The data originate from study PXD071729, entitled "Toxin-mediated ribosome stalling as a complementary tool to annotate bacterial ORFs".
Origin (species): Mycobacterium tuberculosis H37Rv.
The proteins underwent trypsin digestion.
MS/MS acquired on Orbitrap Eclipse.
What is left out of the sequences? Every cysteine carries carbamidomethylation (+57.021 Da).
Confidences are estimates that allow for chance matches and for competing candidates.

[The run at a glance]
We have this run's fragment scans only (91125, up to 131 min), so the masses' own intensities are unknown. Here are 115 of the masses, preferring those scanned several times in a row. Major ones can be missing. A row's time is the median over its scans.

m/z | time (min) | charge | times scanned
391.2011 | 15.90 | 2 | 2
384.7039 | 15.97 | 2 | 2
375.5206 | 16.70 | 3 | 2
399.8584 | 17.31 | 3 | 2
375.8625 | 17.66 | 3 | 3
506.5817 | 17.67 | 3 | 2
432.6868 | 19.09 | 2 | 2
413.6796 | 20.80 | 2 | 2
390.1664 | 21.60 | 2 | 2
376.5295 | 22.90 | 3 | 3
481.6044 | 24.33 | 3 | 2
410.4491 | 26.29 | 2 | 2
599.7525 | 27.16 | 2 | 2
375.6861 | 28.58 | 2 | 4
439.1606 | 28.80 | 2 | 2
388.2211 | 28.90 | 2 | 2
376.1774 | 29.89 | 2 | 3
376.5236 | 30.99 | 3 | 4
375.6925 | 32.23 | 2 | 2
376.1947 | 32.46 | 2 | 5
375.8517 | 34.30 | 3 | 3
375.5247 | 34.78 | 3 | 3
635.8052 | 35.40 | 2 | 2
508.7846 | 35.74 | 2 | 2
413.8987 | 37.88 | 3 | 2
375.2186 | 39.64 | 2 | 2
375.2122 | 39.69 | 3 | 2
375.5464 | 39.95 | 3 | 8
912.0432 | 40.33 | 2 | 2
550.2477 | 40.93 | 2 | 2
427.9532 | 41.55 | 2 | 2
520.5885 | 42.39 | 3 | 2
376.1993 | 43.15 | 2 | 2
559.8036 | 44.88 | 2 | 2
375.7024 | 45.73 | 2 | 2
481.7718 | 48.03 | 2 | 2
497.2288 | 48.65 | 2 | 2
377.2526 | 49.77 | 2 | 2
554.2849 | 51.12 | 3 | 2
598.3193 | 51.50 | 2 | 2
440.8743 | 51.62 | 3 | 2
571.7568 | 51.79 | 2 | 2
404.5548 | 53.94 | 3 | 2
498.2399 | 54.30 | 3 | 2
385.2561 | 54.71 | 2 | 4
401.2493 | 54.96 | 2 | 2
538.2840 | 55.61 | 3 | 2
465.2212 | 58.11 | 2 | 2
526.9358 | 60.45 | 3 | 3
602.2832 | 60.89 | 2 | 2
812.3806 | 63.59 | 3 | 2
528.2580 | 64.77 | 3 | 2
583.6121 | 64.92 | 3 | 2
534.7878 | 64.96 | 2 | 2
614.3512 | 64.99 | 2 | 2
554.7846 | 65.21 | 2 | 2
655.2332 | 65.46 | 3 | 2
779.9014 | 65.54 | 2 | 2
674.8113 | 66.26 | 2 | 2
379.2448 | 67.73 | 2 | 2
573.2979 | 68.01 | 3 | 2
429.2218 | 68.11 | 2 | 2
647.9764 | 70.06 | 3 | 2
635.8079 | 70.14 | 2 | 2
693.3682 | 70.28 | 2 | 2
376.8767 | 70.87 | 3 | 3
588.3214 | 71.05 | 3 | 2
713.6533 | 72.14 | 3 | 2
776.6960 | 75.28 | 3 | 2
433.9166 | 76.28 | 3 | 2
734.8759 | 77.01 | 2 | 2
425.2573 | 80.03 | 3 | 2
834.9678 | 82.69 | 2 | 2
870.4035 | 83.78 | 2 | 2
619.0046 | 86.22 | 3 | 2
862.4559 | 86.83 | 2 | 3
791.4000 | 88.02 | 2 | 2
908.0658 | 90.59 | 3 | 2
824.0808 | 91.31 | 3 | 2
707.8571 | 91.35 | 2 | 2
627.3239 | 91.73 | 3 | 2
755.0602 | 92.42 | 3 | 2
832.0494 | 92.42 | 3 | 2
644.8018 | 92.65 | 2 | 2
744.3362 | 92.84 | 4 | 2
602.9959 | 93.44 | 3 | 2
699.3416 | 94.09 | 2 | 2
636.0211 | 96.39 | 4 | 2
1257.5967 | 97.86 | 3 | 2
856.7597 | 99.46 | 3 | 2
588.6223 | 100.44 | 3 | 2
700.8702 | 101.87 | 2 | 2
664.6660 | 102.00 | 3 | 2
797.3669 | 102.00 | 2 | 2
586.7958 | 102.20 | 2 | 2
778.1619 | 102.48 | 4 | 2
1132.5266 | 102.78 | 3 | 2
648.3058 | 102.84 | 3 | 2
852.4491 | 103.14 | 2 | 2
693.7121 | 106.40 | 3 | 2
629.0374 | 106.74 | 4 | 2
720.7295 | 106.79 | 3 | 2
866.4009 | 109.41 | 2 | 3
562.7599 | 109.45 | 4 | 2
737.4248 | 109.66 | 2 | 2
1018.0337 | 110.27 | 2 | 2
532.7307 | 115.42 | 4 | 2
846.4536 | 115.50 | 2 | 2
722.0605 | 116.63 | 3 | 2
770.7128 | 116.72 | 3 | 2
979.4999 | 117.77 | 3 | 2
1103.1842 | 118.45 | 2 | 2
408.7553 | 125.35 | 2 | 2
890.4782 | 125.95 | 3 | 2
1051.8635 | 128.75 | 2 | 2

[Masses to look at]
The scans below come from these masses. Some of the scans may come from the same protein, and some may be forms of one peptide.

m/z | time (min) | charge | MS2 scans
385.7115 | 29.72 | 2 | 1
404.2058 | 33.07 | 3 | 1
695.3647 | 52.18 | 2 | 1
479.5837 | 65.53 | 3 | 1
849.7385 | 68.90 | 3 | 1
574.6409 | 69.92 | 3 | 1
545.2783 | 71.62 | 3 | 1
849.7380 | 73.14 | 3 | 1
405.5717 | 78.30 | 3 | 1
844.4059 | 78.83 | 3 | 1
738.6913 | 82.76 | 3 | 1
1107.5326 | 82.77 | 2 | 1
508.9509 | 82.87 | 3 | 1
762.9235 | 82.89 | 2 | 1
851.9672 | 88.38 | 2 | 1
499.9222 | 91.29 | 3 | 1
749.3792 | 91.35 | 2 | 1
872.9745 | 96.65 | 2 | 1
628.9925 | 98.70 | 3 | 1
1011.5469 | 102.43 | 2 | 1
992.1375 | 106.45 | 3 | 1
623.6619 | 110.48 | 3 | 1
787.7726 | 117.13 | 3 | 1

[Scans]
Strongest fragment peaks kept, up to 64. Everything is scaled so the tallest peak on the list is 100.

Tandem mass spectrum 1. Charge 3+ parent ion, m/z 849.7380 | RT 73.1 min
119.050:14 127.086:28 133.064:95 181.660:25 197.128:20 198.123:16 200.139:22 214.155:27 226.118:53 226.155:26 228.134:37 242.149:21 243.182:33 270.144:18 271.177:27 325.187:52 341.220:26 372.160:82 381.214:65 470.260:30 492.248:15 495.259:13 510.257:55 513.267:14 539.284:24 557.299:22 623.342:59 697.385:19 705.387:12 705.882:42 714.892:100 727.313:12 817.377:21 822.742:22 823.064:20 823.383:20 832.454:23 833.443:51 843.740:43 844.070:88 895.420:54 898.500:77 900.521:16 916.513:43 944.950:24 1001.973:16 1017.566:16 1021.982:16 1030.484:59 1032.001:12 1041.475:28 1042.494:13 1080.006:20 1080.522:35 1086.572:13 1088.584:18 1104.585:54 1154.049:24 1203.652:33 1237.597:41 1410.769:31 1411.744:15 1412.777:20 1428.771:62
Proposed sequence: QLM[+15.9949]VGNVGVGSDHPVSVQSMCTTK, very likely, 90%
Source protein: 4-hydroxy-3-methylbut-2-en-1-yl diphosphate synthase (flavodoxin) (ispG, P9WKG3)
Peaks accounted for: 214.155 [a2+], 242.149 [b2+], 325.187 [b3-CH4SO+], 372.160 [b3-NH3+], 727.313 [y6+], 817.377 [y15++], 843.740 [precursor-H2O+++], 844.070 [precursor-NH3+++], 895.420 [y17++], 944.950 [y18++], 1001.973 [y19++], 1030.484 [y20++], 1041.475 [y9+], 1237.597 [y11+]

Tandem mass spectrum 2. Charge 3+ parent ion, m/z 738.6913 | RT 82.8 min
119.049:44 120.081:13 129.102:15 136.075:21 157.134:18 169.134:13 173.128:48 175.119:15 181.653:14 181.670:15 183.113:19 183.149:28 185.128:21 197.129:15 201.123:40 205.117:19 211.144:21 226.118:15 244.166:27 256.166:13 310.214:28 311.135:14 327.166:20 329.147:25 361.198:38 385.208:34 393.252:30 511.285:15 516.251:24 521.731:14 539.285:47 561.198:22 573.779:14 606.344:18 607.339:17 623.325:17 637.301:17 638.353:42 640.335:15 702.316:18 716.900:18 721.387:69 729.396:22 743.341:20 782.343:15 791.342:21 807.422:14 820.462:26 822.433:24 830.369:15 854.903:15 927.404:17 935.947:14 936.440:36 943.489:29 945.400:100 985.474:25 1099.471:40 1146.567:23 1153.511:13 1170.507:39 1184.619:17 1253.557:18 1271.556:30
Proposed sequence: LAAEMGEQDPGATPSGSPIVTVS, near certain, 99%
Source protein: 4-hydroxy-3-methylbut-2-en-1-yl diphosphate synthase (flavodoxin) (ispG, P9WKG3)
Peaks accounted for: 157.134 [a2+], 185.128 [b2+], 205.117 [y2+], 226.118 [int. PGA], 256.166 [b3+], 310.214 [int. PIV], 327.166 [int. PGAT], 329.147 [int. PSGS], 385.208 [b4+], 516.251 [b5+], 539.285 [int. PSGSPI], 702.316 [b7+], 830.369 [b8+], 945.400 [b9+], 1099.471 [b11+], 1170.507 [b12+], 1253.557 [b13-H2O+], 1271.556 [b13+]

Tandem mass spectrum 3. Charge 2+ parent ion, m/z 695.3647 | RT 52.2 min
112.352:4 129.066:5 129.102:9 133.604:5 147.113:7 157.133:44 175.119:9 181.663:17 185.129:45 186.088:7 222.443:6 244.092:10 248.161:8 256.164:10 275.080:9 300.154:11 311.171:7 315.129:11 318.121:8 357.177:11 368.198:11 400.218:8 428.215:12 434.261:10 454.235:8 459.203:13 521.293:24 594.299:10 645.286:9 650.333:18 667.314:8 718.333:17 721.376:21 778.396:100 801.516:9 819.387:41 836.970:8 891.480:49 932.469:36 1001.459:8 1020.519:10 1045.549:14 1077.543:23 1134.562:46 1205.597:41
Proposed sequence: LAAGGELGAESSVTK, near certain, 99%
Source protein: Probable acyl-CoA dehydrogenase FadE31 (fadE31, I6YGH7)
Peaks accounted for: 129.102 [y1-H2O+], 147.113 [y1+], 157.133 [a2+], 185.129 [b2+], 244.092 [int. GGE], 248.161 [y2+], 256.164 [b3+], 300.154 [int. GEL], 315.129 [int. AGGE], 357.177 [int. GGEL], 434.261 [y4+], 521.293 [y5+], 594.299 [y13-H2O++], 650.333 [y6+], 721.376 [y7+], 778.396 [y8+], 891.480 [y9+], 1020.519 [y10+], 1077.543 [y11+], 1134.562 [y12+], 1205.597 [y13+]
Likely interfering peptide: AGGCLITGNEDGVK (2+), giving 129.066 [b2+], 186.088 [b3+], 459.203 [b5+], 718.333 [y7+], 819.387 [y8+], 932.469 [y9+], 1045.549 [y10+]

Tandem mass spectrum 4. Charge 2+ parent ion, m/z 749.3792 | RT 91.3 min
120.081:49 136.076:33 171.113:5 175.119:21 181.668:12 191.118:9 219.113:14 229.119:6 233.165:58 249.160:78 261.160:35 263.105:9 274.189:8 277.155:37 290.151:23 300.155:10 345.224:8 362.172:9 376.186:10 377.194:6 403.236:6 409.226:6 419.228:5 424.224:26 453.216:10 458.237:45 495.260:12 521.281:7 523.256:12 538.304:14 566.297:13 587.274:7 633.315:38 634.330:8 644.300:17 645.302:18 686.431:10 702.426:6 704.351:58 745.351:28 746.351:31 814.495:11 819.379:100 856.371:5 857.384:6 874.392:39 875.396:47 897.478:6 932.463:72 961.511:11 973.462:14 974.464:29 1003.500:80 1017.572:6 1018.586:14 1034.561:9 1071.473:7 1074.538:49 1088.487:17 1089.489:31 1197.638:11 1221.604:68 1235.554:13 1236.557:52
Proposed sequence: YIFAAIDAGCAAVR, near certain, 99%
Source protein: 4-hydroxy-3-methylbut-2-en-1-yl diphosphate synthase (flavodoxin) (ispG, P9WKG3)
Peaks accounted for: 120.081 [imm(F)], 136.076 [imm(Y)], 171.113 [int. AV], 175.119 [y1+], 191.118 [int. FA-CO], 219.113 [int. FA], 229.119 [int. ID], 249.160 [a2+], 274.189 [y2+], 277.155 [b2+], 290.151 [int. FAA], 300.155 [int. AID], 345.224 [y3+], 403.236 [int. IFAA], 424.224 [b3+], 495.260 [b4+], 538.304 [a5+], 566.297 [b5+], 633.315 [y6+], 704.351 [y7+], 819.379 [y8+], 932.463 [y9+], 1003.500 [y10+], 1074.538 [y11+], 1221.604 [y12+]
Likely interfering peptide: FLFDVETGEPGER (2+), giving 261.160 [b2+], 458.237 [y4+], 523.256 [b4+], 644.300 [y6+], 745.351 [y7+], 874.392 [y8+], 973.462 [y9+], 1088.487 [y10+], 1235.554 [y11+]

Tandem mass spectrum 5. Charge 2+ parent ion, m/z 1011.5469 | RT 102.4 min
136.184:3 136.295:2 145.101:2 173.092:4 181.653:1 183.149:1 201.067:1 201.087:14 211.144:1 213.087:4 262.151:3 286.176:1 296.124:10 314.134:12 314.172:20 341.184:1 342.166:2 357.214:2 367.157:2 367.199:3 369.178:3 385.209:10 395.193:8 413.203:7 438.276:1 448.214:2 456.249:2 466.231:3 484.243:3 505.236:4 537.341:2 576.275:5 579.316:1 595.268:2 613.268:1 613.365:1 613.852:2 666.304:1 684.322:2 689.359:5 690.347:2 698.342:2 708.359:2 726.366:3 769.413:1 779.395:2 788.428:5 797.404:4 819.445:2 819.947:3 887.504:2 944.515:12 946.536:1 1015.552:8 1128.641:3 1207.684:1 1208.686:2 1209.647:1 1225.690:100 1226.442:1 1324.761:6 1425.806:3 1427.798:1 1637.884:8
Proposed sequence: AELAPDTVPLAGVVLAGGESR, near certain, 99%
Source protein: Probable molybdenum cofactor guanylyltransferase (mobA, P9WJQ9)
Peaks accounted for: 173.092 [a2+], 183.149 [int. PL-CO], 201.087 [b2+], 211.144 [int. PL], 213.087 [int. PD], 262.151 [y2+], 286.176 [a3+], 296.124 [int. PDT-H2O], 314.134 [int. PDT], 314.172 [b3+], 357.214 [a4+], 367.199 [b4-H2O+], 385.209 [b4+], 413.203 [int. PDTV], 448.214 [y4+], 505.236 [y5+], 537.341 [int. PLAGVV], 576.275 [y6+], 689.359 [y7+], 698.342 [b7+], 769.413 [a8+], 779.395 [b8-H2O+], 788.428 [y8+], 797.404 [b8+], 819.445 [y17++], 819.947 [y17++ isotope], 887.504 [y9+], 944.515 [y10+], 1015.552 [y11+], 1128.641 [y12+], 1207.684 [y13-H2O+], 1208.686 [y13-H2O+ isotope], 1225.690 [y13+], 1324.761 [y14+], 1425.806 [y15+], 1637.884 [y17+]

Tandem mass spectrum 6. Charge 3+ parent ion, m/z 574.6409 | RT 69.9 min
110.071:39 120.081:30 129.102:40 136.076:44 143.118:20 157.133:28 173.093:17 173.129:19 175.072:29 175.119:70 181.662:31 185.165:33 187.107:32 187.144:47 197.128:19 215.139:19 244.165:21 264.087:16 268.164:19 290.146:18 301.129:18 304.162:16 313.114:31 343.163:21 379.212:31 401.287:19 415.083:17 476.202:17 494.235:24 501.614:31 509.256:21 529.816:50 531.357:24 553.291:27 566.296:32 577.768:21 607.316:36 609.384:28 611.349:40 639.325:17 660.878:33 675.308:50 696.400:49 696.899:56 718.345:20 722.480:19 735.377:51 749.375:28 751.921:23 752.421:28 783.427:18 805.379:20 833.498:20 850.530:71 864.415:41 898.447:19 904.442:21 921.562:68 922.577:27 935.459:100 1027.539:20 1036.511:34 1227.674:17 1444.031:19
Proposed sequence: DSQAVYHAGAIAHIIR, near certain, 99%
Source protein: Trehalose 2-sulfotransferase (stf0, O53699)
Peaks accounted for: 110.071 [imm(H)], 136.076 [imm(Y)], 175.072 [a2+], 175.119 [y1+], 313.114 [b3-H2O+], 401.287 [y3+], 529.816 [y10++], 609.384 [y5+], 611.349 [y11++], 660.878 [y12++], 696.400 [y13++], 696.899 [y13++ isotope], 722.480 [y6+], 751.921 [y14-NH3++], 752.421 [y14-NH3++ isotope], 833.498 [y8-NH3+], 850.530 [y8+], 921.562 [y9+]

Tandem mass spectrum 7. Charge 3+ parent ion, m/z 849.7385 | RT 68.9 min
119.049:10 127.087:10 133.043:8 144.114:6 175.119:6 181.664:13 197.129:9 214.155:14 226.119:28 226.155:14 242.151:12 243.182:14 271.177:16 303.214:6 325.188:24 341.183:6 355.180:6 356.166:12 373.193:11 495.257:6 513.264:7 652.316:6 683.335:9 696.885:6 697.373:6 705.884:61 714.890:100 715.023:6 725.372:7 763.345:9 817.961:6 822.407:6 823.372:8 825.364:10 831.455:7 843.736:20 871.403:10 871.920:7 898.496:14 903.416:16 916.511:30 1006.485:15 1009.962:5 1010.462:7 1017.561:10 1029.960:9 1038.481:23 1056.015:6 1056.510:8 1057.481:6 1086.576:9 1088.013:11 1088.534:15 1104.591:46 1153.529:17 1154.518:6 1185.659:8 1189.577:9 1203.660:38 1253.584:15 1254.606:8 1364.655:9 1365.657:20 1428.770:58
Proposed sequence: QLMVGNVGVGSDHPVSVQSM[+15.9949]CTTK, very likely, 90%
Source protein: 4-hydroxy-3-methylbut-2-en-1-yl diphosphate synthase (flavodoxin) (ispG, P9WKG3)
Peaks accounted for: 133.043 [imm(C(cam))], 214.155 [a2+], 242.151 [b2+], 355.180 [b3-H2O+], 356.166 [b3-NH3+], 373.193 [b3+], 725.372 [b7-NH3+], 825.364 [y15++], 843.736 [precursor-H2O+++], 898.496 [b9+], 903.416 [y17++], 1006.485 [y20-CH4SO++], 1009.962 [y19++], 1010.462 [y19++ isotope], 1029.960 [y20-NH3++], 1038.481 [y20++], 1056.015 [y21-CH4SO++], 1056.510 [y21-CH4SO++ isotope], 1057.481 [y9+], 1088.013 [y21++], 1153.529 [y22++], 1253.584 [y11+]

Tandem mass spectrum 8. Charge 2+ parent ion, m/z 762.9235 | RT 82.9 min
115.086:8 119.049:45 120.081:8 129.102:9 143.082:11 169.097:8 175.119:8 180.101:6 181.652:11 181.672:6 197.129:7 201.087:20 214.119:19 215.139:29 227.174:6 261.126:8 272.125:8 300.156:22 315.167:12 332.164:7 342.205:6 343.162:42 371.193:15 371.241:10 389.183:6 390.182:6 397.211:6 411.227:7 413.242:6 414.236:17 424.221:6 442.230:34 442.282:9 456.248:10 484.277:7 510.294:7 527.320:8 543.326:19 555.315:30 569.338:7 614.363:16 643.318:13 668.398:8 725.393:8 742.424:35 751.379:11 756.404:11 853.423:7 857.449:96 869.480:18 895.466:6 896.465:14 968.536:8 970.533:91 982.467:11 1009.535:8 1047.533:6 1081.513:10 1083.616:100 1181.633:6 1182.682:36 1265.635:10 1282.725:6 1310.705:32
Proposed sequence: AAAEVLIDQATARPV, near certain, 99%
Source protein: Probable transcriptional regulatory protein (Probably TetR/AcrR-family) (Rv3173c, O53323)
Peaks accounted for: 115.086 [a2+], 143.082 [b2+], 197.129 [y2-H2O+], 201.087 [int. AE], 214.119 [b3+], 215.139 [y2+], 227.174 [int. LI], 272.125 [int. AAE], 300.156 [int. AEV], 315.167 [a4+], 342.205 [int. EVL], 343.162 [b4+], 371.193 [int. AAEV], 371.241 [y3+], 413.242 [int. AEVL], 414.236 [a5+], 424.221 [b5-H2O+], 442.230 [b5+], 442.282 [y4+], 527.320 [a6+], 543.326 [y5+], 555.315 [b6+], 614.363 [y6+], 668.398 [b7+], 725.393 [y7-NH3+], 742.424 [y7+], 857.449 [y8+], 970.533 [y9+], 1083.616 [y10+], 1182.682 [y11+], 1310.705 [b13+]

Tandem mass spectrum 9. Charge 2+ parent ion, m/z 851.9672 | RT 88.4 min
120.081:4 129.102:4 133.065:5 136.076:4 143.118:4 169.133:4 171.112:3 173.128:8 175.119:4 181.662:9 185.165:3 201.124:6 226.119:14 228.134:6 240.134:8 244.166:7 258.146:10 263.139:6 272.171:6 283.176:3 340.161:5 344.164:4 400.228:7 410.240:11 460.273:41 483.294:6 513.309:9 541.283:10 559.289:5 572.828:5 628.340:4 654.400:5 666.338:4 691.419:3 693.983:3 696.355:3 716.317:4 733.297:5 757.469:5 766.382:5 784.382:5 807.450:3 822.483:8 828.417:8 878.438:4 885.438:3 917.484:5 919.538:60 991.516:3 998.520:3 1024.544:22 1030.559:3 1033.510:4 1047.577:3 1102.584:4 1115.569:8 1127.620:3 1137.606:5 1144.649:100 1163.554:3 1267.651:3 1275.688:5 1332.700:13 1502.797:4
Proposed sequence: TVGLGMPQPPAPTLAPR, near certain, 99%
Source protein: 4-hydroxy-3-methylbut-2-en-1-yl diphosphate synthase (flavodoxin) (ispG, P9WKG3)
Peaks accounted for: 143.118 [int. GL-CO], 171.112 [int. GL], 173.128 [a2+], 175.119 [y1+], 201.124 [b2+], 226.119 [int. PQ], 228.134 [int. GLG], 240.134 [b3-H2O+], 258.146 [b3+], 272.171 [y2+], 410.240 [b5-H2O+], 460.273 [y9++], 541.283 [b6-H2O+], 559.289 [b6+], 572.828 [y11++], 654.400 [y6+], 766.382 [b8-H2O+], 822.483 [y8+], 919.538 [y9+], 1030.559 [y10-NH3+], 1127.620 [y11-NH3+], 1144.649 [y11+], 1275.688 [y12+], 1332.700 [y13+], 1502.797 [y15+]
Likely interfering peptide: AEDTSGATPQNPVM[+15.9949]LPVAEDIPAGR (3+), giving 400.228 [y4+], 628.340 [y6+], 733.297 [b8+], 828.417 [y8+], 1024.544 [y10+]

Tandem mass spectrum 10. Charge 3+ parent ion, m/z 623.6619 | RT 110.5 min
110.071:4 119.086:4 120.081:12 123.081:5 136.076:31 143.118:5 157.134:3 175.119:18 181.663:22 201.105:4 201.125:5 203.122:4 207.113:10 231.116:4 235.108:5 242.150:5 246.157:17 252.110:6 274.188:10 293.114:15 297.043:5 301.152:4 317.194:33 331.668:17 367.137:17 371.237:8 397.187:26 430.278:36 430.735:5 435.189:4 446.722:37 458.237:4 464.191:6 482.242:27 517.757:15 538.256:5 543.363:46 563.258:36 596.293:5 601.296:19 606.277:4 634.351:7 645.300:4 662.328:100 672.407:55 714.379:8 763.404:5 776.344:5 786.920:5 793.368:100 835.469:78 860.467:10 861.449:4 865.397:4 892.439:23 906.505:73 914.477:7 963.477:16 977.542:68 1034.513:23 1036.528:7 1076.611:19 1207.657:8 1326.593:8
Proposed sequence: HNDPVVMVAAYELLAAR, near certain, 99%
Source protein: 4-hydroxy-3-methylbut-2-en-1-yl diphosphate synthase (flavodoxin) (ispG, P9WKG3)
Peaks accounted for: 110.071 [imm(H)], 136.076 [imm(Y)], 175.119 [y1+], 203.122 [int. VM-CO], 207.113 [int. AY-CO], 231.116 [int. VM], 235.108 [int. AY], 242.150 [int. VAA], 246.157 [y2+], 252.110 [b2+], 293.114 [int. YE], 317.194 [y3+], 331.668 [b6++], 367.137 [b3+], 397.187 [b7++], 430.278 [y4+], 435.189 [int. AAYE], 446.722 [b8++], 464.191 [b4+], 482.242 [b9++], 517.757 [b10++], 543.363 [y5+], 563.258 [b5+], 645.300 [b6-NH3+], 662.328 [b6+], 672.407 [y6+], 776.344 [b7-NH3+], 793.368 [b7+], 835.469 [y7+], 892.439 [b8+], 906.505 [y8+], 963.477 [b9+], 977.542 [y9+], 1034.513 [b10+], 1076.611 [y10+], 1207.657 [y11+]

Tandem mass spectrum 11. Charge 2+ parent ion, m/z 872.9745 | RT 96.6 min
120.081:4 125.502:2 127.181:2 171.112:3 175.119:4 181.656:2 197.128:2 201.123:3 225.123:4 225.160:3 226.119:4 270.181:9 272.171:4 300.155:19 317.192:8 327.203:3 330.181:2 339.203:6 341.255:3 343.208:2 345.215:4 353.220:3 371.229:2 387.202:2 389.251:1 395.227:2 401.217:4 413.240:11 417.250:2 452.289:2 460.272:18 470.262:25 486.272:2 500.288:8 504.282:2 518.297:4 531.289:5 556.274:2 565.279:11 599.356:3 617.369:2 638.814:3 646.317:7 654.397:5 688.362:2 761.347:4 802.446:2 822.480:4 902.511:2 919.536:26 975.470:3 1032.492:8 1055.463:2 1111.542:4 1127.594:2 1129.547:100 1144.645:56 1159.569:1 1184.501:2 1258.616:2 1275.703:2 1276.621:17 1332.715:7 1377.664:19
Relative to scan 9, the neutral mass is about 42.01 Da heavier. Shared peaks include scan 9's y2+, y6+, y8+, y9+, y9++, y11+, y12+ and y13+. Moved by the same mass: that scan's b3+ to 300.155.
Proposed sequence: [+42.0106]-TVGLGMPQPPAPTLAPR, near certain, 99%
Source protein: 4-hydroxy-3-methylbut-2-en-1-yl diphosphate synthase (flavodoxin) (ispG, P9WKG3)
Peaks accounted for: 175.119 [y1+], 225.123 [b2-H2O+], 272.171 [y2+], 300.155 [b3+], 327.203 [int. VGLG], 343.208 [y3+], 395.227 [b4-H2O+], 413.240 [b4+], 460.272 [y9++], 470.262 [b5+], 654.397 [y6+], 822.480 [y8+], 902.511 [y9-NH3+], 919.536 [y9+], 1144.645 [y11+], 1275.703 [y12+], 1332.715 [y13+]
Likely interfering peptide: IGVVTFPGTLDDVDAAR (2+), giving 171.112 [b2+], 270.181 [b3+], 317.192 [y3+], 531.289 [y5+], 617.369 [b6+], 646.317 [y6+], 761.347 [y7+], 975.470 [y9+], 1032.492 [y10+], 1129.547 [y11+], 1276.621 [y12+], 1377.664 [y13+]

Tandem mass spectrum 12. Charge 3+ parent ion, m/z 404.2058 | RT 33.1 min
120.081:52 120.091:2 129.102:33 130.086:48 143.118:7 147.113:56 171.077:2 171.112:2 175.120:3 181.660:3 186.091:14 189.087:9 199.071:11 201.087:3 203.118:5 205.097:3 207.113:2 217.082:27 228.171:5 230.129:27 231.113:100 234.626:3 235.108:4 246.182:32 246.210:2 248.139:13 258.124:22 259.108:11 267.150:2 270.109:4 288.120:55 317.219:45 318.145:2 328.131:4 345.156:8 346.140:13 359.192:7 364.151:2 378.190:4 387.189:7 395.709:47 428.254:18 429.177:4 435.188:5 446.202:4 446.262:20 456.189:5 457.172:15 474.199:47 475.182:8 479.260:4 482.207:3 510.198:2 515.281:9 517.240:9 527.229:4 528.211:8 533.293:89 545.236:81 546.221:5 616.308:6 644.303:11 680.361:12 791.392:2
Proposed sequence: MVSQAVSFWR, long shot, 30%; else none of these, likely, 70%
Source protein: a variant or close relative of Trehalose 2-sulfotransferase (stf0, O53699), if the peptide is right
Peaks accounted for: 120.081 [imm(F)], 175.120 [y1+], 203.118 [a2+], 231.113 [b2+], 318.145 [b3+], 429.177 [b4-NH3+], 446.202 [b4+], 517.240 [b5+], 616.308 [b6+]

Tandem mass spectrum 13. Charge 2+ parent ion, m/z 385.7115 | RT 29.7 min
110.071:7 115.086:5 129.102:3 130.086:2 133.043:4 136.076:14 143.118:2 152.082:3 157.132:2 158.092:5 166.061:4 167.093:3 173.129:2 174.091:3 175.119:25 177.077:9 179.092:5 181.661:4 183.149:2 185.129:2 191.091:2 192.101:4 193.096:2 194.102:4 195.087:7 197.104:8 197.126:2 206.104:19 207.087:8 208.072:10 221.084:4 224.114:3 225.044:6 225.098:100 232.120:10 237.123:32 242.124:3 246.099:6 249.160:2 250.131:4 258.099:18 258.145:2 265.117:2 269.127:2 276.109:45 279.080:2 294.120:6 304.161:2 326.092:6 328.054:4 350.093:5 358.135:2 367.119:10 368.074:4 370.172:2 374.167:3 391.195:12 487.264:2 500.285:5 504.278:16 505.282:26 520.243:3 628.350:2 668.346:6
Proposed sequence: AAQLPDR, very likely, 90%
Source protein: Trehalose 2-sulfotransferase (stf0, O53699)
Peaks accounted for: 115.086 [a2+], 158.092 [y1-NH3+], 175.119 [y1+], 370.172 [y3-NH3+], 500.285 [y4+], 628.350 [y5+]

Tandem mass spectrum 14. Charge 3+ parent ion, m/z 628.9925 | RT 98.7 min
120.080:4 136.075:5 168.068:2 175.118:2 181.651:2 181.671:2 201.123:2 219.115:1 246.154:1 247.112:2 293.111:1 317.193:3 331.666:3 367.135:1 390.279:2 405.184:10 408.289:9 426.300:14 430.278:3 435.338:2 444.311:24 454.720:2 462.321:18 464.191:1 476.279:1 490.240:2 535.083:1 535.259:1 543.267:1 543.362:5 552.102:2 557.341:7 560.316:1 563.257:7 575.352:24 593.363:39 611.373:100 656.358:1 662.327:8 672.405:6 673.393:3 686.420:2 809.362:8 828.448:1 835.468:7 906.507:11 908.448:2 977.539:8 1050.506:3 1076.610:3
Against scan 10, the neutral mass is about 15.99 Da heavier. The peaks in common include scan 10's y3+, y4+, y5+, y6+, y7+, y8+, y9+ and y10+. Shifted by that mass, divided by the ion's charge: that scan's b7+ to 809.362, b7++ to 405.184, b8++ to 454.720, b9++ to 490.240, b10+ to 1050.506.
Proposed sequence: HNDPVVM[+15.9949]VAAYELLAAR, near certain, 99%
Source protein: 4-hydroxy-3-methylbut-2-en-1-yl diphosphate synthase (flavodoxin) (ispG, P9WKG3)
Peaks accounted for: 136.075 [imm(Y)], 175.118 [y1+], 246.154 [y2+], 317.193 [y3+], 331.666 [b6++], 367.135 [b3+], 405.184 [b7++], 430.278 [y4+], 454.720 [b8++], 464.191 [b4+], 490.240 [b9++], 535.259 [a5+], 543.362 [y5+], 563.257 [b5+], 662.327 [b6+], 672.405 [y6+], 809.362 [b7+], 835.468 [y7+], 906.507 [y8+], 977.539 [y9+], 1050.506 [b10+], 1076.610 [y10+]

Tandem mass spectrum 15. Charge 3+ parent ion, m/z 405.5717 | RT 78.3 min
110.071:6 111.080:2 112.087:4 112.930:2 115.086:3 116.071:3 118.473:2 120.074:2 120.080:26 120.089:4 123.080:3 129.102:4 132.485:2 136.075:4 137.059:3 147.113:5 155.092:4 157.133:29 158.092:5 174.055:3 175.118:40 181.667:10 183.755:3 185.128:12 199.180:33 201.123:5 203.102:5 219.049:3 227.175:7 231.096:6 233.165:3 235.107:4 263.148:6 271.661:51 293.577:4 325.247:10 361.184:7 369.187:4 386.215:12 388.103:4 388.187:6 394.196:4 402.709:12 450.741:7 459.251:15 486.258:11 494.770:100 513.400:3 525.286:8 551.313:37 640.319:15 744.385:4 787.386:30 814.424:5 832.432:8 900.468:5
Proposed sequence: LLALFDRPNR, near certain, 99%
Source protein: Probable transcriptional regulatory protein (Probably TetR/AcrR-family) (Rv3173c, O53323)
Peaks accounted for: 112.087 [imm(R-NH3)], 120.080 [imm(F)], 157.133 [int. LA-CO], 158.092 [y1-NH3+], 175.118 [y1+], 185.128 [int. LA], 199.180 [a2+], 227.175 [b2+], 263.148 [y4-NH3++], 271.661 [y4++], 369.187 [y3-NH3+], 386.215 [y3+], 394.196 [y6-NH3++], 402.709 [y6++], 450.741 [y7-NH3++], 459.251 [y7++], 486.258 [y8-NH3++], 494.770 [y8++], 525.286 [y4-NH3+], 551.313 [y9++], 640.319 [y5-NH3+], 787.386 [y6-NH3+], 900.468 [y7-NH3+]

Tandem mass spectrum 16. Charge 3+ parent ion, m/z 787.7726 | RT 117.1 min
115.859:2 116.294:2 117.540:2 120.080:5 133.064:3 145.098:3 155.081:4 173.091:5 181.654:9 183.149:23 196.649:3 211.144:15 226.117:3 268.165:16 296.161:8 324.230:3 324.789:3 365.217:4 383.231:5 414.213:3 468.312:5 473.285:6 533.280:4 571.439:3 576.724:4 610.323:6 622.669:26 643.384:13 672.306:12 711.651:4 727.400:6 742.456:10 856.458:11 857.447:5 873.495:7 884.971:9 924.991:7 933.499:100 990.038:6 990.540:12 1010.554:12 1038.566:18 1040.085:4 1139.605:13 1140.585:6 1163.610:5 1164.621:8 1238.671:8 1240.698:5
Proposed sequence: ATLPLPGGTTTLVEHMVGILGQR, near certain, 99%
Source protein: Probable molybdenum cofactor guanylyltransferase (mobA, P9WJQ9)
Peaks accounted for: 145.098 [a2+], 155.081 [b2-H2O+], 173.091 [b2+], 183.149 [int. LP-CO], 211.144 [int. LP], 268.165 [b3-H2O+], 324.230 [int. LPL], 365.217 [b4-H2O+], 383.231 [b4+], 473.285 [y4+], 643.384 [y6+], 742.456 [y7+], 856.458 [y16++], 873.495 [y8+], 884.971 [y17++], 924.991 [y18-NH3++], 933.499 [y18++], 990.038 [y19++], 990.540 [y19++ isotope], 1010.554 [b11+], 1038.566 [y20++], 1139.605 [y10+], 1238.671 [y11+]

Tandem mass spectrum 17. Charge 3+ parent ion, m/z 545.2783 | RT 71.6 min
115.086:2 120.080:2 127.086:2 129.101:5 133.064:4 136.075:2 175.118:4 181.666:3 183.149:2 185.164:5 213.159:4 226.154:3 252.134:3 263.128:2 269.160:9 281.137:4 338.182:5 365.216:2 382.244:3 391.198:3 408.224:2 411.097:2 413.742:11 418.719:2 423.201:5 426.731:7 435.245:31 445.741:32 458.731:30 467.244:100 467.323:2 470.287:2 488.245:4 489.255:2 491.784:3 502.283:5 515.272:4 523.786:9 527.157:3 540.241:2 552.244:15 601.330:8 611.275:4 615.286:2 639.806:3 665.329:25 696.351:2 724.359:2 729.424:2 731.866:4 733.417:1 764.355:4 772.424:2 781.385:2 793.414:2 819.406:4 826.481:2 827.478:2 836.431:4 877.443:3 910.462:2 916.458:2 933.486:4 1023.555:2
Proposed sequence: STGDIHSLVIASDYR, very likely, 90%
Source protein: Possible fatty-acid-CoA ligase FadD16 (Fatty-acid-CoA synthetase) (Fatty-acid-CoA synthase) (fadD16, I6Y4Z4)
Peaks accounted for: 136.075 [imm(Y)], 175.118 [y1+], 338.182 [y2+], 540.241 [y4+], 611.275 [b6+], 724.359 [y6+], 910.462 [b9+], 1023.555 [b10+]

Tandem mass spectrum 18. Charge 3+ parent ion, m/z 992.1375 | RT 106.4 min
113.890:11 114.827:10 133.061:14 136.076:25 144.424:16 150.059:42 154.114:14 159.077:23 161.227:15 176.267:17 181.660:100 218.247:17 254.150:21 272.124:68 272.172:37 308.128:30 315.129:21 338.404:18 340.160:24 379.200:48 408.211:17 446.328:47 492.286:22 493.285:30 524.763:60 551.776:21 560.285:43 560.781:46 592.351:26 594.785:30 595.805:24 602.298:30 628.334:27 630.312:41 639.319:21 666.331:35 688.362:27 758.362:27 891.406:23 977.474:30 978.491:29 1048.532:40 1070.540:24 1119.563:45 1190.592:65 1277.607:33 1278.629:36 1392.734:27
Proposed sequence: no confident match

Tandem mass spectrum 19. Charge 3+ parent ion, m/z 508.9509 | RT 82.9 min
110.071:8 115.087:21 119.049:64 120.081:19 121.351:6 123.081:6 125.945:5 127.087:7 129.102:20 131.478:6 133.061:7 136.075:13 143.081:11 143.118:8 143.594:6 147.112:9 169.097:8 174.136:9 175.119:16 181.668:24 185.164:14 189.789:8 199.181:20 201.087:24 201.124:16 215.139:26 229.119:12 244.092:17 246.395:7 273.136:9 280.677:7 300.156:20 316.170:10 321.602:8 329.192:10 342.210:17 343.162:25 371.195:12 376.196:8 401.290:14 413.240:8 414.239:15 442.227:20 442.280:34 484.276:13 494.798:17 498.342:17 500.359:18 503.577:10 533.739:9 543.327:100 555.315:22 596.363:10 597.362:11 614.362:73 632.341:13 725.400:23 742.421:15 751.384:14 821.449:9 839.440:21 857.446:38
Same neutral mass as scan 8, at another charge and at about the same time. Recurring here: scan 8's b5+, b6+, y2+, y4+, y5+, y6+, y7+ and y8+.
Proposed sequence: AAAEVLIDQATARPV, near certain, 99%
Source protein: Probable transcriptional regulatory protein (Probably TetR/AcrR-family) (Rv3173c, O53323)
Peaks accounted for: 115.087 [a2+], 143.081 [b2+], 201.087 [int. AE], 201.124 [int. EV-CO], 215.139 [y2+], 229.119 [int. EV], 244.092 [int. DQ], 300.156 [int. AEV], 329.192 [int. TAR], 343.162 [b4+], 371.195 [int. AAEV], 413.240 [int. AEVL], 442.227 [b5+], 442.280 [y4+], 543.327 [y5+], 555.315 [b6+], 596.363 [y6-H2O+], 614.362 [y6+], 725.400 [y7-NH3+], 742.421 [y7+], 839.440 [y8-H2O+], 857.446 [y8+]

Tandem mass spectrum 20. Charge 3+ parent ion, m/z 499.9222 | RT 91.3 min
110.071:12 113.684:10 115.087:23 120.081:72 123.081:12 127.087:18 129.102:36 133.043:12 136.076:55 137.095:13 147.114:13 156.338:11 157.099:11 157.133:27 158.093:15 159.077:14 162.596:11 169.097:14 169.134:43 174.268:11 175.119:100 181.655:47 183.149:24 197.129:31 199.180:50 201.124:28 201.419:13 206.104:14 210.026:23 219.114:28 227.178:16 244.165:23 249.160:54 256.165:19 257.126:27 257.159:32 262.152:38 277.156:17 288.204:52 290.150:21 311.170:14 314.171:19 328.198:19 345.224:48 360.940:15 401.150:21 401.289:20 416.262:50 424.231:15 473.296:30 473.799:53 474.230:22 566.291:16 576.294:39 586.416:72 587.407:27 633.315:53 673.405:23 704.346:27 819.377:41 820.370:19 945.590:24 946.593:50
Same neutral mass as scan 4, at another charge and at about the same time. Recurring here: that scan's b2+, b5+, y1+, y3+, y6+, y7+ and y8+.
Proposed sequence: YIFAAIDAGCAAVR, near certain, 99%
Source protein: 4-hydroxy-3-methylbut-2-en-1-yl diphosphate synthase (flavodoxin) (ispG, P9WKG3)
Peaks accounted for: 120.081 [imm(F)], 133.043 [imm(C(cam))], 136.076 [imm(Y)], 158.093 [y1-NH3+], 175.119 [y1+], 249.160 [a2+], 256.165 [int. AAI], 257.159 [y2-NH3+], 277.156 [b2+], 290.150 [int. FAA], 328.198 [y3-NH3+], 345.224 [y3+], 416.262 [y4+], 566.291 [b5+], 576.294 [y5+], 633.315 [y6+], 704.346 [y7+], 819.377 [y8+]

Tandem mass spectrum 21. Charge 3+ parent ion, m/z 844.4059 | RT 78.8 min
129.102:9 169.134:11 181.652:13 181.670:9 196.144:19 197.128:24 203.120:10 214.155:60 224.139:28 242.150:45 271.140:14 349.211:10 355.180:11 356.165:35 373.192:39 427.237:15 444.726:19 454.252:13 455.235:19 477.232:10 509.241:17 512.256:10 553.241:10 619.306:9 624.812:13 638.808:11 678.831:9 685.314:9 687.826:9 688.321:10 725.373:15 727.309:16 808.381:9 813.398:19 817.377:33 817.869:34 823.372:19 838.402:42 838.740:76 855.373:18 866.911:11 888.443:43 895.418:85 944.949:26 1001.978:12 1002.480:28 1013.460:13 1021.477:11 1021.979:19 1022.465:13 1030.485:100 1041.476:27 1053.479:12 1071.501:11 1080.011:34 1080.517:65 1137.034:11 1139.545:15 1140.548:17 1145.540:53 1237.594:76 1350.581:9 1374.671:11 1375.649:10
Against scan 1, the neutral mass is about 16.00 Da lighter. The peaks in common include that scan's y6+, y9+, y11+, y15++, y17++, y18++, y19++ and y20++.
Proposed sequence: QLMVGNVGVGSDHPVSVQSMCTTK, near certain, 99%
Source protein: 4-hydroxy-3-methylbut-2-en-1-yl diphosphate synthase (flavodoxin) (ispG, P9WKG3)
Peaks accounted for: 129.102 [y1-H2O+], 169.134 [int. PV-CO], 197.128 [int. PV], 214.155 [a2+], 224.139 [b2-H2O+], 242.150 [b2+], 271.140 [int. VGN], 349.211 [y3+], 355.180 [b3-H2O+], 356.165 [b3-NH3+], 373.192 [b3+], 454.252 [b4-H2O+], 455.235 [b4-NH3+], 509.241 [y4+], 512.256 [b5-NH3+], 619.306 [y11++], 638.808 [b13-H2O++], 678.831 [y12-H2O++], 687.826 [y12++], 725.373 [b7-NH3+], 727.309 [y6+], 817.377 [y15++], 838.402 [precursor-H2O+++], 838.740 [precursor-NH3+++], 855.373 [y7+], 866.911 [y16++], 895.418 [y17++], 944.949 [y18++], 1001.978 [y19++], 1021.477 [y20-H2O++], 1021.979 [y20-NH3++], 1030.485 [y20++], 1041.476 [y9+], 1071.501 [y21-NH3++], 1080.011 [y21++], 1080.517 [y21++ isotope], 1137.034 [y22-NH3++], 1139.545 [b12-H2O+], 1140.548 [y10+], 1145.540 [y22++], 1237.594 [y11+], 1374.671 [y12+]

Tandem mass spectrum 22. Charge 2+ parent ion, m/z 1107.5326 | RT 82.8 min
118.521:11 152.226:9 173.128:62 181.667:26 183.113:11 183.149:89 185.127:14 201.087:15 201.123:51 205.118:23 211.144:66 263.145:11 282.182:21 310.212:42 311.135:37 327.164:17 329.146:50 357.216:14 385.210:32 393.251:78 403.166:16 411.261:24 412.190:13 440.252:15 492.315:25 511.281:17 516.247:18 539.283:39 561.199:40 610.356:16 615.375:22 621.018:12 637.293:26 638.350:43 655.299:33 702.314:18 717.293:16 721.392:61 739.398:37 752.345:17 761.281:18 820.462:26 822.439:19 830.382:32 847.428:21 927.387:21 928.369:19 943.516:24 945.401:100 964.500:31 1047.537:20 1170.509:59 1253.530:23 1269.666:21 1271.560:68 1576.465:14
The same neutral mass as scan 2, at another charge and at about the same time. Shared peaks include that scan's b4+, b5+, b7+, b8+, b9+, b12+, b13+ and y2+.
Proposed sequence: LAAEMGEQDPGATPSGSPIVTVS, very likely, 90%
Source protein: 4-hydroxy-3-methylbut-2-en-1-yl diphosphate synthase (flavodoxin) (ispG, P9WKG3)
Peaks accounted for: 185.127 [b2+], 205.118 [y2+], 310.212 [int. PIV], 327.164 [int. PGAT], 329.146 [int. PSGS], 357.216 [a4+], 385.210 [b4+], 403.166 [int. AAEM], 411.261 [int. PIVT], 516.247 [b5+], 539.283 [int. PSGSPI], 615.375 [y6+], 702.314 [b7+], 830.382 [b8+], 927.387 [b9-H2O+], 928.369 [b9-NH3+], 943.516 [y10+], 945.401 [b9+], 1170.509 [b12+], 1253.530 [b13-H2O+], 1269.666 [y14+], 1271.560 [b13+]

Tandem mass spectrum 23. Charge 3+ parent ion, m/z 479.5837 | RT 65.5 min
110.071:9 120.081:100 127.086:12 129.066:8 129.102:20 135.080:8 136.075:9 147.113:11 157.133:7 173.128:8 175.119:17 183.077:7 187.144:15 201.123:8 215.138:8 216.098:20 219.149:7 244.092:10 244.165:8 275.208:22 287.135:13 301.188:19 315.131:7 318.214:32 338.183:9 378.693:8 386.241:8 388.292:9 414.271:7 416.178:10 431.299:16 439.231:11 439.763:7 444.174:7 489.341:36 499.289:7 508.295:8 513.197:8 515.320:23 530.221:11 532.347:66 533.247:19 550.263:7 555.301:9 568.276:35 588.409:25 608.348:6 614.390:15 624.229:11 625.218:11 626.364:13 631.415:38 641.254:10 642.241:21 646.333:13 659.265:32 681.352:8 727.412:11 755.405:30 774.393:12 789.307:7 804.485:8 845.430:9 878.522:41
Proposed sequence: TNAENEFVTIK[+43.0058]K, very likely, 90%
Source protein: Keratin, type II cytoskeletal 1 (KRT1, P04264, Homo sapiens) (or a close relative), a common contaminant
Peaks accounted for: 120.081 [imm(F)], 129.102 [y1-H2O+], 147.113 [y1+], 173.128 [int. VT-CO], 187.144 [int. TI-CO], 201.123 [int. VT], 215.138 [int. TI], 216.098 [b2+], 244.092 [int. EN], 287.135 [b3+], 301.188 [y2-NH3+], 315.131 [int. NAE], 318.214 [y2+], 386.241 [int. TIK[+43.0058]], 414.271 [y3-NH3+], 416.178 [b4+], 431.299 [y3+], 444.174 [int. AENE], 513.197 [b5-NH3+], 515.320 [y4-NH3+], 530.221 [b5+], 532.347 [y4+], 614.390 [y5-NH3+], 631.415 [y5+], 641.254 [b6-H2O+], 642.241 [b6-NH3+], 659.265 [b6+], 789.307 [b7-NH3+]

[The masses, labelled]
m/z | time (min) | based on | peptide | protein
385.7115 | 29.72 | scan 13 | AAQLPDR | stf0
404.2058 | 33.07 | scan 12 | MVSQAVSFWR (only a guess) | a variant or close relative of stf0, if the peptide is right
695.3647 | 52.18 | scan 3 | LAAGGELGAESSVTK | fadE31
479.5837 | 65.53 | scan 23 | TNAENEFVTIK[+43.0058]K | KRT1 of Homo sapiens (or a close relative), a contaminant
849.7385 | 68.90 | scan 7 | QLMVGNVGVGSDHPVSVQSM[+15.9949]CTTK | ispG
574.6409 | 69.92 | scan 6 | DSQAVYHAGAIAHIIR | stf0
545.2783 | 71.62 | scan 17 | STGDIHSLVIASDYR | fadD16
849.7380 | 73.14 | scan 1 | QLM[+15.9949]VGNVGVGSDHPVSVQSMCTTK | ispG
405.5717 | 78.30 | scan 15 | LLALFDRPNR | Probable transcriptional regulatory protein (Probably TetR/AcrR-family) (O53323)
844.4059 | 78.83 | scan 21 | QLMVGNVGVGSDHPVSVQSMCTTK | ispG
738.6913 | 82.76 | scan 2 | LAAEMGEQDPGATPSGSPIVTVS | ispG
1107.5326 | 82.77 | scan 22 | LAAEMGEQDPGATPSGSPIVTVS | ispG
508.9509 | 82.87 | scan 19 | AAAEVLIDQATARPV | Probable transcriptional regulatory protein (Probably TetR/AcrR-family) (O53323)
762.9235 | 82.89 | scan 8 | AAAEVLIDQATARPV | Probable transcriptional regulatory protein (Probably TetR/AcrR-family) (O53323)
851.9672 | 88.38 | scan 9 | TVGLGMPQPPAPTLAPR | ispG
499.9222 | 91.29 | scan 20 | YIFAAIDAGCAAVR | ispG
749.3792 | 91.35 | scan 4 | YIFAAIDAGCAAVR | ispG
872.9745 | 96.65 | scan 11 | [+42.0106]-TVGLGMPQPPAPTLAPR | ispG
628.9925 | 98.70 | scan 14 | HNDPVVM[+15.9949]VAAYELLAAR | ispG
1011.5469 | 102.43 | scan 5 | AELAPDTVPLAGVVLAGGESR | mobA
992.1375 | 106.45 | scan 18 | unassigned | -
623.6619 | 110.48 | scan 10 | HNDPVVMVAAYELLAAR | ispG
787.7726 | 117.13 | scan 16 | ATLPLPGGTTTLVEHMVGILGQR | mobA

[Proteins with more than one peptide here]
- Scans 1, 2, 4, 7, 9, 10, 11, 14, 20, 21 and 22: 5 peptides of 4-hydroxy-3-methylbut-2-en-1-yl diphosphate synthase (flavodoxin) (ispG, P9WKG3). These scans cover residues 2-18, 23-46, 102-115, 192-208 and 365-387 of its 387 residues.
- Scans 5 and 16: 2 peptides of Probable molybdenum cofactor guanylyltransferase (mobA, P9WJQ9). These scans cover residues 2-22 and 29-51 of its 201 residues.
- Scans 6 and 13: 2 peptides of Trehalose 2-sulfotransferase (stf0, O53699). These scans cover residues 113-119 and 171-186 of its 267 residues. Scan 12 may belong here too.
- Scans 8, 15 and 19: 2 peptides of Probable transcriptional regulatory protein (Probably TetR/AcrR-family) (Rv3173c, O53323). These scans cover residues 94-103 and 186-200 of its 200 residues.